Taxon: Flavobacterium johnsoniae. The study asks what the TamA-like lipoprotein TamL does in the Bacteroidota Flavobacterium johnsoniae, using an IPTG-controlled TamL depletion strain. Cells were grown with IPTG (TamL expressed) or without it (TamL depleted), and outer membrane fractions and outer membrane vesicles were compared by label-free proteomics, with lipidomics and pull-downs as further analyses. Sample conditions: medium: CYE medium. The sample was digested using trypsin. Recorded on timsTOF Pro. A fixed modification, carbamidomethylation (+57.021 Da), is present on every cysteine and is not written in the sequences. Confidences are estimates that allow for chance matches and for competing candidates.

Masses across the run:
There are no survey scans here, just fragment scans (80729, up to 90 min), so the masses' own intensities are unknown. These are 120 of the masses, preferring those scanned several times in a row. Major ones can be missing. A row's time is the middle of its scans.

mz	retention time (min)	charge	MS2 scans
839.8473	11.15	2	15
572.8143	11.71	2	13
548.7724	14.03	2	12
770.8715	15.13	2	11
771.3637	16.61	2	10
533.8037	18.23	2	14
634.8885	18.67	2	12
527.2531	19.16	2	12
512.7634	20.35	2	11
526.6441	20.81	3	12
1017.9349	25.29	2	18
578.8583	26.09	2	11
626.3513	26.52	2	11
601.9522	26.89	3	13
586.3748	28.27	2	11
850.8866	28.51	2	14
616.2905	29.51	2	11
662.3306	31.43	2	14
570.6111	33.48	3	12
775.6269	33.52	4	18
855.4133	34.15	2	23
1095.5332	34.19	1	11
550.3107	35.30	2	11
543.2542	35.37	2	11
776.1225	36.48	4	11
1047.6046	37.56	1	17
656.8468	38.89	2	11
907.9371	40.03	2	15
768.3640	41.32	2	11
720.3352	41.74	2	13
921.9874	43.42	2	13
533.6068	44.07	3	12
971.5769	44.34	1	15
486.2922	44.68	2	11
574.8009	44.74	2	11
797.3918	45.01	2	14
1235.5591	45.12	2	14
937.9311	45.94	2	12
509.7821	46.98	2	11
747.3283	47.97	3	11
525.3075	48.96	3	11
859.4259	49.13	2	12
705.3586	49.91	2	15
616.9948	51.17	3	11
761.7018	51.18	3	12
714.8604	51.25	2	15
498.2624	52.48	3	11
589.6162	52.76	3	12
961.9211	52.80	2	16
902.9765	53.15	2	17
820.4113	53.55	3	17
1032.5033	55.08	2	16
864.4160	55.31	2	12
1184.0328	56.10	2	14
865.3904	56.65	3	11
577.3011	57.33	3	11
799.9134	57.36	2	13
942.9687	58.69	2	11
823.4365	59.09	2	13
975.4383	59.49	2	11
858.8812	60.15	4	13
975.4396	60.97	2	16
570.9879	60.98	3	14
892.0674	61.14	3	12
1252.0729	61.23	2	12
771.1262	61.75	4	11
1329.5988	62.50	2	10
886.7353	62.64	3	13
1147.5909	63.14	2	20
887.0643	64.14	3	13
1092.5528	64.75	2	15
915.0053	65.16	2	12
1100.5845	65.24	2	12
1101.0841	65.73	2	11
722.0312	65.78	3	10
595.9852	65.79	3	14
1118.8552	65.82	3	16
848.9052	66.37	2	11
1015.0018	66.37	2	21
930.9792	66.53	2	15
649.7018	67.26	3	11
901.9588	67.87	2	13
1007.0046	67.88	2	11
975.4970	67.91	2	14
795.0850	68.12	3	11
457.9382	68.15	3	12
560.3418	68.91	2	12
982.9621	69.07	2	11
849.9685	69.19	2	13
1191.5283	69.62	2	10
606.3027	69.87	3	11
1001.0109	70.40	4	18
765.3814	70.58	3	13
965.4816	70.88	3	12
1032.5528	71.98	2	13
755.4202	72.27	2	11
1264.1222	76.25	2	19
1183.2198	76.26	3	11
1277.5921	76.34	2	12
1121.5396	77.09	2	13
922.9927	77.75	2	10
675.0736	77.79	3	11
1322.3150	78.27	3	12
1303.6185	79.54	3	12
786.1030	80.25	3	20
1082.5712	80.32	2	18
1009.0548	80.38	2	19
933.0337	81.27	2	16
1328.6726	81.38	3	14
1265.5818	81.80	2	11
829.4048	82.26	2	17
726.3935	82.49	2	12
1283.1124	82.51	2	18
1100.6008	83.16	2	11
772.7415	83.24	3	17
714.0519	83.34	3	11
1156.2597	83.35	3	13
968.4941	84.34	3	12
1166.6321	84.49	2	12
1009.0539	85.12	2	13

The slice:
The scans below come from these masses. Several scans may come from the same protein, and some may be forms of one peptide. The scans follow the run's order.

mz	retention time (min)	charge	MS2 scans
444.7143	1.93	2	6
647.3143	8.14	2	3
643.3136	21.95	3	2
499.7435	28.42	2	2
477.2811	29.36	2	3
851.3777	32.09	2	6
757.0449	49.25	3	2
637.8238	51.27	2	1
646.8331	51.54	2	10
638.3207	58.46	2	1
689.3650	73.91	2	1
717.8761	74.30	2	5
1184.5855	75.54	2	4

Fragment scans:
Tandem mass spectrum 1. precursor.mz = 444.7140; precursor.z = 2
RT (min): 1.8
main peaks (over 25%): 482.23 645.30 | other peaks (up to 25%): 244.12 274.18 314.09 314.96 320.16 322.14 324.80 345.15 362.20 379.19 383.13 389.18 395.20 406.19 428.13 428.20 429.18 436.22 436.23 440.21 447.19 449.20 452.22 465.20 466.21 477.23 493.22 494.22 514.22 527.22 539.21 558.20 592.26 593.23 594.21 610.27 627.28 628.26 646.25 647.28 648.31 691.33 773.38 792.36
Top hit: DKYSGYR (confidence 0.99)
Peaks accounted for: 645.30 is y(5)+, 482.23 is y(4)+, 395.20 is y(3)+, 244.12 is b(2)+, 436.22 is int(KYSG), 465.20 is y(4)-NH3+, 389.18 is b(3)-H2O+, 494.22 is b(4)+, 627.28 is y(5)-H2O+

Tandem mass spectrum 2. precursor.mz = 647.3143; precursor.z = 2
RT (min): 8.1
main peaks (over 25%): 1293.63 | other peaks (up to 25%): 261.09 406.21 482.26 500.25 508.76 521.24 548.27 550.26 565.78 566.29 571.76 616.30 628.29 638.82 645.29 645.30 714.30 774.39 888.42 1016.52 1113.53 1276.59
Top hit: YNKDKYSGYR (confidence 0.99)
Peaks accounted for: 1293.63 is parent+, 508.76 is y(8)++, 565.78 is y(9)++, 645.30 is y(5)+, 1113.53 is y(9)-NH3+, 521.24 is b(4)+, 888.42 is y(7)+, 1016.52 is y(8)+, 261.09 is b(2)-NH3+, 500.25 is y(8)-NH3++, 406.21 is b(3)+

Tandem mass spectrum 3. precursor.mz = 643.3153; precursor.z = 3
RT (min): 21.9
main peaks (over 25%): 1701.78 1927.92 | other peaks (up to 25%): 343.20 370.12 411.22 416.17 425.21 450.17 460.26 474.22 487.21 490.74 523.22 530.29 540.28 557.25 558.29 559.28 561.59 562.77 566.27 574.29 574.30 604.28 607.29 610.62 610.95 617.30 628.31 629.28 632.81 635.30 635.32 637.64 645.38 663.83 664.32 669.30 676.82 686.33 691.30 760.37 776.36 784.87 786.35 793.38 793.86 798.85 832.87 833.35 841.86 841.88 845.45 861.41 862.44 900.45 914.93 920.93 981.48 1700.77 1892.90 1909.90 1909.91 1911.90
Top hit: VKDNTTGVDHTWNGVER (confidence 0.99)
Peaks accounted for: 1927.92 is parent+, 1700.77 is y(15)+, 635.30 is y(11)++, 637.64 is parent-NH3+++, 574.30 is y(5)+, 760.37 is y(6)+, 914.93 is y(16)++, 841.88 is y(15)-H2O++, 557.25 is y(9)++, 558.29 is b(5)+, 676.82 is y(12)-H2O++, 861.41 is y(7)+, 490.74 is y(8)-H2O++, 793.38 is y(14)++, 540.28 is b(5)-H2O+, 784.87 is y(14)-NH3++, 669.30 is b(12)-NH3++, 460.26 is y(4)+, 343.20 is b(3)+

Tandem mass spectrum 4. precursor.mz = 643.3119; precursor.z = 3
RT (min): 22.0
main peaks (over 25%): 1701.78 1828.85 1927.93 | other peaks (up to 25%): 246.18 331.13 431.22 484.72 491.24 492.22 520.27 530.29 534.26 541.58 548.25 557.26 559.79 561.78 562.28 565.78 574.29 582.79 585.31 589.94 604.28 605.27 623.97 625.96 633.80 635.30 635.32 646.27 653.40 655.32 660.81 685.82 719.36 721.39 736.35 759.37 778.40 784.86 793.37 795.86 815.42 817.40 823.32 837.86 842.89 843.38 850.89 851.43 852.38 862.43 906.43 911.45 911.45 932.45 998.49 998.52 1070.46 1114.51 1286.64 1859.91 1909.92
The same precursor as scan 3 and at about the same time. The peaks in common include that scan's y(5)+, y(9)++, y(11)++ and y(14)++.
Top hit: VKDNTTGVDHTWNGVER (confidence 0.99)
Peaks accounted for: 1927.93 is parent+, 1828.85 is y(16)+, 635.30 is y(11)++, 850.89 is y(15)++, 574.29 is y(5)+, 685.82 is y(12)++, 534.26 is b(10)++, 784.86 is y(14)-NH3++, 906.43 is y(16)-NH3++, 557.26 is y(9)++, 793.37 is y(14)++, 431.22 is y(7)++, 815.42 is b(8)+, 998.49 is y(8)+, 548.25 is y(9)-H2O++, 736.35 is y(13)++

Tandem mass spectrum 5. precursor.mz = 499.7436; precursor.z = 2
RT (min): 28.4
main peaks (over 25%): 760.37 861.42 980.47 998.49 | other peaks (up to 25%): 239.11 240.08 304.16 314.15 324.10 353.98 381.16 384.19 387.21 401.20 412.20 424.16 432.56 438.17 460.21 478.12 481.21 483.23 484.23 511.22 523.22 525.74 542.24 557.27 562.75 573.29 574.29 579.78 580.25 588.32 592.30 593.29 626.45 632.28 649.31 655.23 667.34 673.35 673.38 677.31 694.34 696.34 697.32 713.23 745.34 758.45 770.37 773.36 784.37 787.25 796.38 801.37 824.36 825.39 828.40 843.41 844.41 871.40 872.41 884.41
Compared with scan 3, this peptide measures about 929.45 Da lighter. The peaks in common include scan 3's y(5)+, y(6)+ and y(7)+.
Top hit: HTWNGVER (confidence 0.99)
Peaks accounted for: 861.42 is y(7)+, 760.37 is y(6)+, 998.49 is parent+, 574.29 is y(5)+, 304.16 is y(2)+, 557.27 is y(5)-NH3+, 239.11 is b(2)+, 677.31 is b(6)-H2O+, 843.41 is y(7)-H2O+

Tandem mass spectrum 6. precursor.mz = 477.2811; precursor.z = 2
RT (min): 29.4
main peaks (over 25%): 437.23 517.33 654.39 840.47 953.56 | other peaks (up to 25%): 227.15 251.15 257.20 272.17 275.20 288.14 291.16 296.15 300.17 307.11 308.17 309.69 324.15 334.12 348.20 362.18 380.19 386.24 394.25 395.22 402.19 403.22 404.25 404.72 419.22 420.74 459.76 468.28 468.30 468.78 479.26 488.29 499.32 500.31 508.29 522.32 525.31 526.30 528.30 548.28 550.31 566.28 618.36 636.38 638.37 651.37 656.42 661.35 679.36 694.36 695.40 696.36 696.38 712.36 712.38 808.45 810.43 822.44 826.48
Top hit: LWHIEKK (confidence 0.98)
Peaks accounted for: 654.39 is y(5)+, 953.56 is parent+, 840.47 is y(6)+, 517.33 is y(4)+, 437.23 is b(3)+, 420.74 is y(6)++, 404.25 is y(3)+, 636.38 is y(5)-H2O+, 508.29 is int(HIEK), 362.18 is int(HIE-H2O), 679.36 is b(5)+, 550.31 is b(4)+, 300.17 is b(2)+, 380.19 is int(HIE), 386.24 is y(3)-H2O+, 324.15 is int(WH), 275.20 is y(2)+, 272.17 is a(2)+, 251.15 is int(HI), 257.20 is y(2)-H2O+, 522.32 is a(4)+, 500.31 is y(4)-NH3+, 499.32 is y(4)-H2O+, 661.35 is b(5)-H2O+, 296.15 is int(WH-CO), 468.28 is parent-H2O++, 395.22 is b(6)-H2O++, 419.22 is b(3)-H2O+

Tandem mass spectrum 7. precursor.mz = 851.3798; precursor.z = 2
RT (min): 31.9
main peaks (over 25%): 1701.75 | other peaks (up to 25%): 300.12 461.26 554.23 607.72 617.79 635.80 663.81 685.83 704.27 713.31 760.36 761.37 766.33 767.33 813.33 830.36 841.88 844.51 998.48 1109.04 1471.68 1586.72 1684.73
Top hit: DN[+0.9840]TTGVDHTWNGVER (confidence 0.85); something unlisted (confidence 0.15)
Peaks accounted for: 1701.75 is parent+, 1471.68 is y(13)+, 998.48 is y(8)+, 1586.72 is y(14)+, 685.83 is y(12)++, 704.27 is b(7)+, 760.36 is y(6)+

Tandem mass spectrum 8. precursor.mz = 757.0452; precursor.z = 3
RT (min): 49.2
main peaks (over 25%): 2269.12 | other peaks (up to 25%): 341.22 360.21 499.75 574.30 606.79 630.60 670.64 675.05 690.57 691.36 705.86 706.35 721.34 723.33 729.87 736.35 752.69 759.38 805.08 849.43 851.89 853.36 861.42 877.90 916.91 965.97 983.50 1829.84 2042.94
Top hit: LLNVKDN[+0.9840]TTGVDHTWNGVER (confidence 0.85); something unlisted (confidence 0.15)
Peaks accounted for: 2042.94 is y(18)+, 1829.84 is y(16)+, 861.42 is y(7)+, 574.30 is y(5)+, 499.75 is y(8)++, 341.22 is b(3)+, 736.35 is y(13)++, 983.50 is b(18)++, 606.79 is y(10)++

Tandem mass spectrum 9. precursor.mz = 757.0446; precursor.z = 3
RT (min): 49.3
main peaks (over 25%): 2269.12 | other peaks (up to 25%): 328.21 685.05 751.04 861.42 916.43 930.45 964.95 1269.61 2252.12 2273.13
Top hit: LLNVKDN[+0.9840]TTGVDHTWNGVER (confidence 0.45); LLN[+0.9840]VKDNTTGVDHTWNGVER (confidence 0.05); something unlisted (confidence 0.50)
Peaks accounted for under the best match: 2269.12 is parent+, 751.04 is parent-H2O+++, 861.42 is y(7)+, 964.95 is y(17)++, 1269.61 is y(11)+

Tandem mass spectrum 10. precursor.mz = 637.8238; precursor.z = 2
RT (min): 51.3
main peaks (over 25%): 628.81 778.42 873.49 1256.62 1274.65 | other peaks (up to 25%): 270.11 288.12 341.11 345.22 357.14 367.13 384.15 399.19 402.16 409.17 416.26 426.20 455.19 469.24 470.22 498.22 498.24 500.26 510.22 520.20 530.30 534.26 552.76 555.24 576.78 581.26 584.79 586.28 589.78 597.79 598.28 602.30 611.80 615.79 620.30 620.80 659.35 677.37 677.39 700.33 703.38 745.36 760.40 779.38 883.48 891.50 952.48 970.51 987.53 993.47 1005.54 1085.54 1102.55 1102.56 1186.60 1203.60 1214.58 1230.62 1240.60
Top hit: ATDNLT[-18.0106]FNAGLR (confidence 0.25); ATD[-18.0106]NLTFNAGLR (confidence 0.05); something unlisted (confidence 0.70)
Peaks accounted for under the best match: 1274.65 is parent+, 628.81 is parent-H2O++, 873.49 is y(8)+, 1203.60 is y(11)+, 530.30 is y(5)+, 677.37 is y(6)+, 987.53 is y(9)+, 1102.56 is y(10)+, 1186.60 is y(11)-NH3+, 1085.54 is y(10)-NH3+, 598.28 is b(6)+, 760.40 is y(7)+, 602.30 is y(11)++, 384.15 is b(4)-H2O+, 416.26 is y(4)+, 345.22 is y(3)+, 270.11 is b(3)-H2O+, 745.36 is b(7)+, 288.12 is b(3)+, 498.22 is b(5)-NH3+, 581.26 is b(6)-NH3+, 970.51 is y(9)-NH3+, 426.20 is int(DNLT[-18.0106]), 402.16 is b(4)+

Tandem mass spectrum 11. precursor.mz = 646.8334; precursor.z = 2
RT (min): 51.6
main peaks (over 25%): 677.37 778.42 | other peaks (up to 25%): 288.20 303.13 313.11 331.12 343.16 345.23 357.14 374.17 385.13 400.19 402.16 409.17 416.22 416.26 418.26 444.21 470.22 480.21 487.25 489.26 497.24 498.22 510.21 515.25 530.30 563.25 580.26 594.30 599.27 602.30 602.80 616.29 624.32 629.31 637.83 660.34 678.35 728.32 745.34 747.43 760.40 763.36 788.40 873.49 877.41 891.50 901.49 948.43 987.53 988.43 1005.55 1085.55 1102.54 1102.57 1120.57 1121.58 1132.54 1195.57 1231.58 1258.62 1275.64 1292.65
Top hit: ATDNLTFNAGLR (confidence 0.99)
Peaks accounted for: 778.42 is y(7)+, 677.37 is y(6)+, 1005.55 is y(9)+, 530.30 is y(5)+, 891.50 is y(8)+, 515.25 is b(5)+, 637.83 is parent-H2O++, 487.25 is a(5)+, 1292.65 is parent+, 987.53 is y(9)-H2O+, 498.22 is b(5)-NH3+, 402.16 is b(4)+, 1102.57 is y(10)-H2O+, 602.80 is y(11)-NH3++, 599.27 is b(6)-NH3+, 331.12 is int(TDN), 760.40 is y(7)-H2O+, 374.17 is a(4)+, 1121.58 is y(10)+ iso1, 416.26 is y(4)+, 1120.57 is y(10)+, 345.23 is y(3)+, 385.13 is b(4)-NH3+, 616.29 is b(6)+, 602.30 is y(11)-H2O++, 745.34 is b(7)-H2O+, 948.43 is b(9)+, 444.21 is int(TDNL), 660.34 is y(6)-NH3+, 343.16 is int(DNL), 873.49 is y(8)-H2O+, 497.24 is b(5)-H2O+, 877.41 is b(8)+, 288.20 is y(2)+, 988.43 is b(10)-NH3+, 763.36 is b(7)+, 313.11 is int(TDN-H2O)

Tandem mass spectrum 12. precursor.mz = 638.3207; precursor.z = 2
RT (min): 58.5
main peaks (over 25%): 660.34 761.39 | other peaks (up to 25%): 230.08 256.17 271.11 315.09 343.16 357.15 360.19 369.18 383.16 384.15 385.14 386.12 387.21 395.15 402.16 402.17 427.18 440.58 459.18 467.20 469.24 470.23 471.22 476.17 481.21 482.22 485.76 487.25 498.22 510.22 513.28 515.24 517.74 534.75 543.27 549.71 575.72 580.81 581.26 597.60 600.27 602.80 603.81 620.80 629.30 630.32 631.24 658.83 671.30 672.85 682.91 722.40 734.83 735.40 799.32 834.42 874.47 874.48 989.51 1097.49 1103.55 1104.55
Compared with scan 11, this peptide measures about 17.03 Da lighter. Recurring here: that scan's b(4)+ and b(5)+. Moved by the same mass: scan 11's y(5)+ to 513.28, y(6)+ to 660.34, y(7)+ to 761.39, y(8)+ to 874.48, y(10)+ to 1103.55.
Top hit: ATDNLTFN[-17.0265]AGLR (confidence 0.70); something unlisted (confidence 0.30)
Peaks accounted for: 761.39 is y(7)+, 660.34 is y(6)+, 515.24 is b(5)+, 513.28 is y(5)+, 1104.55 is y(10)+ iso1, 874.48 is y(8)+, 1103.55 is y(10)+, 498.22 is b(5)-NH3+, 487.25 is a(5)+, 543.27 is y(10)-H2O++, 629.30 is parent-H2O++, 402.16 is b(4)+, 602.80 is y(11)++, 384.15 is b(4)-H2O+, 385.14 is b(4)-NH3+, 343.16 is int(DNL), 485.76 is y(9)-H2O++

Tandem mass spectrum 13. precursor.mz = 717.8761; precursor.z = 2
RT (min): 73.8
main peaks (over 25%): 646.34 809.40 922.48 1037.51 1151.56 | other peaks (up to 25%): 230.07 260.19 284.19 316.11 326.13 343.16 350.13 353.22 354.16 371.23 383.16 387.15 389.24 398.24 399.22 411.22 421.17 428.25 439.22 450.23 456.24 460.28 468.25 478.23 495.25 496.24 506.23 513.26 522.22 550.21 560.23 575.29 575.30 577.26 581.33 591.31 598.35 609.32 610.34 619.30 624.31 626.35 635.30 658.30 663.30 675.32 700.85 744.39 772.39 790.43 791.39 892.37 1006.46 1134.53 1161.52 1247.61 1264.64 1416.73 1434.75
Top hit: GLLNDIYADAEIK (confidence 0.99)
Peaks accounted for: 809.40 is y(7)+, 1151.56 is y(10)+, 646.34 is y(6)+, 1037.51 is y(9)+, 922.48 is y(8)+, 343.16 is int(LND), 575.30 is y(5)+, 496.24 is b(5)-NH3+, 513.26 is b(5)+, 460.28 is y(4)+, 1264.64 is y(11)+, 609.32 is b(6)-NH3+, 456.24 is int(LLND), 626.35 is b(6)+, 598.35 is a(6)+, 1247.61 is y(11)-NH3+, 284.19 is b(3)+, 1134.53 is y(10)-NH3+, 772.39 is b(7)-NH3+, 506.23 is int(NDIY), 389.24 is y(3)+, 624.31 is y(11)-NH3++, 260.19 is y(2)+, 230.07 is int(ND), 398.24 is b(4)+, 495.25 is b(5)-H2O+, 1434.75 is parent+, 387.15 is int(ADAE), 350.13 is int(YAD), 371.23 is y(3)-H2O+, 421.17 is int(YADA), 791.39 is y(7)-H2O+

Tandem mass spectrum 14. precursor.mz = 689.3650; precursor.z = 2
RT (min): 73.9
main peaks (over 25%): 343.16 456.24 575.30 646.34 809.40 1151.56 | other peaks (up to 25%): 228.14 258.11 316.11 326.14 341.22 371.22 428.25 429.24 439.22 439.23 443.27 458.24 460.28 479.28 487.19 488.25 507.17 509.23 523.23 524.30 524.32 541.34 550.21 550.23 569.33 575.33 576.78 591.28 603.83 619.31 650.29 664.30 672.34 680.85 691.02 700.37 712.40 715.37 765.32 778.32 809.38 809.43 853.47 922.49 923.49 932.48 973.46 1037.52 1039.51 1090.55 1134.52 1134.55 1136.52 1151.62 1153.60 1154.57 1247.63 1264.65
Relative to scan 13, this peptide measures about 57.02 Da lighter. Shared peaks include scan 13's y(4)+, y(5)+, y(6)+, y(7)+, y(8)+, y(9)+, y(10)+ and y(11)+. Moved by the same mass: scan 13's b(4)+ to 341.22 (b(3)+ here), b(5)+ to 456.24 (b(4)+ here), b(6)+ to 569.33 (b(5)+ here).
Top hit: LLNDIYADAEIK (confidence 0.99)
Peaks accounted for: 809.40 is y(7)+, 343.16 is int(LND), 1151.56 is y(10)+, 646.34 is y(6)+, 456.24 is b(4)+, 575.30 is y(5)+, 569.33 is b(5)+, 1037.52 is y(9)+, 541.34 is a(5)+, 1247.63 is y(11)-NH3+, 460.28 is y(4)+, 341.22 is b(3)+, 228.14 is int(LN), 1264.65 is y(11)+, 680.85 is parent-NH3++, 922.49 is y(8)+, 439.22 is b(4)-NH3+, 371.22 is y(3)-H2O+, 715.37 is b(6)-NH3+, 428.25 is a(4)+, 1134.52 is y(10)-NH3+

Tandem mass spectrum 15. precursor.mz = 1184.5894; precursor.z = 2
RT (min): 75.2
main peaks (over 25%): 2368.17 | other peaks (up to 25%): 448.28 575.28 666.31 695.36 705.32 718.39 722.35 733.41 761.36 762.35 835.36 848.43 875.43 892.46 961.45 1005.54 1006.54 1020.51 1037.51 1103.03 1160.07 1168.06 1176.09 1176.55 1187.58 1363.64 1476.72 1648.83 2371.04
Top hit: FFAENLGILDNNTADDAVTTVK (confidence 0.90)
Peaks accounted for: 2368.17 is parent+, 722.35 is b(6)+, 875.43 is b(8)-NH3+, 448.28 is y(4)+, 705.32 is b(6)-NH3+, 848.43 is y(8)+, 892.46 is b(8)+, 1037.51 is y(20)++, 1020.51 is y(10)+, 1363.64 is y(13)+, 1476.72 is y(14)+, 733.41 is y(7)+, 761.36 is b(7)-H2O+, 1005.54 is b(9)+, 762.35 is b(7)-NH3+

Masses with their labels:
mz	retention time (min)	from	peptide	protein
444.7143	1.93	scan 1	DKYSGYR	Outer membrane receptor proteins, mostly Fe transport (A0A1M5H4G5)
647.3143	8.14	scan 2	YNKDKYSGYR	Outer membrane receptor proteins, mostly Fe transport (A0A1M5H4G5)
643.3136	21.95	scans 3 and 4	VKDNTTGVDHTWNGVER	Outer membrane receptor proteins, mostly Fe transport (A0A1M5H4G5)
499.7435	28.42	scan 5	HTWNGVER	Outer membrane receptor proteins, mostly Fe transport (A0A1M5H4G5)
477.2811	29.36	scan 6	LWHIEKK	Outer membrane receptor proteins, mostly Fe transport (A0A1M5H4G5)
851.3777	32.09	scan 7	DN[+0.9840]TTGVDHTWNGVER	Outer membrane receptor proteins, mostly Fe transport (A0A1M5H4G5)
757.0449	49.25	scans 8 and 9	LLNVKDN[+0.9840]TTGVDHTWNGVER	Outer membrane receptor proteins, mostly Fe transport (A0A1M5H4G5)
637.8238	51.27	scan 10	ATDNLT[-18.0106]FNAGLR (only a guess)	Outer membrane receptor proteins, mostly Fe transport (A0A1M5H4G5), if the peptide is right
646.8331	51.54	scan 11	ATDNLTFNAGLR	Outer membrane receptor proteins, mostly Fe transport (A0A1M5H4G5)
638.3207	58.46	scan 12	ATDNLTFN[-17.0265]AGLR (uncertain)	Outer membrane receptor proteins, mostly Fe transport (A0A1M5H4G5), if the peptide is right
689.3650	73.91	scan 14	LLNDIYADAEIK	Outer membrane receptor proteins, mostly Fe transport (A0A1M5H4G5)
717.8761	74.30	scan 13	GLLNDIYADAEIK	Outer membrane receptor proteins, mostly Fe transport (A0A1M5H4G5)
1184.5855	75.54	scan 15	FFAENLGILDNNTADDAVTTVK	Outer membrane receptor proteins, mostly Fe transport (A0A1M5H4G5)

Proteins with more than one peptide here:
- Scans 1, 2, 3, 4, 5, 6, 7, 8, 11, 13, 14 and 15: 11 peptides of Outer membrane receptor proteins, mostly Fe transport (SAMN05444388_101690, A0A1M5H4G5). These scans cover residues 469-475, 524-543, 555-589 and 594-615 of its 879 residues. Scans 9, 10 and 12 may belong here too.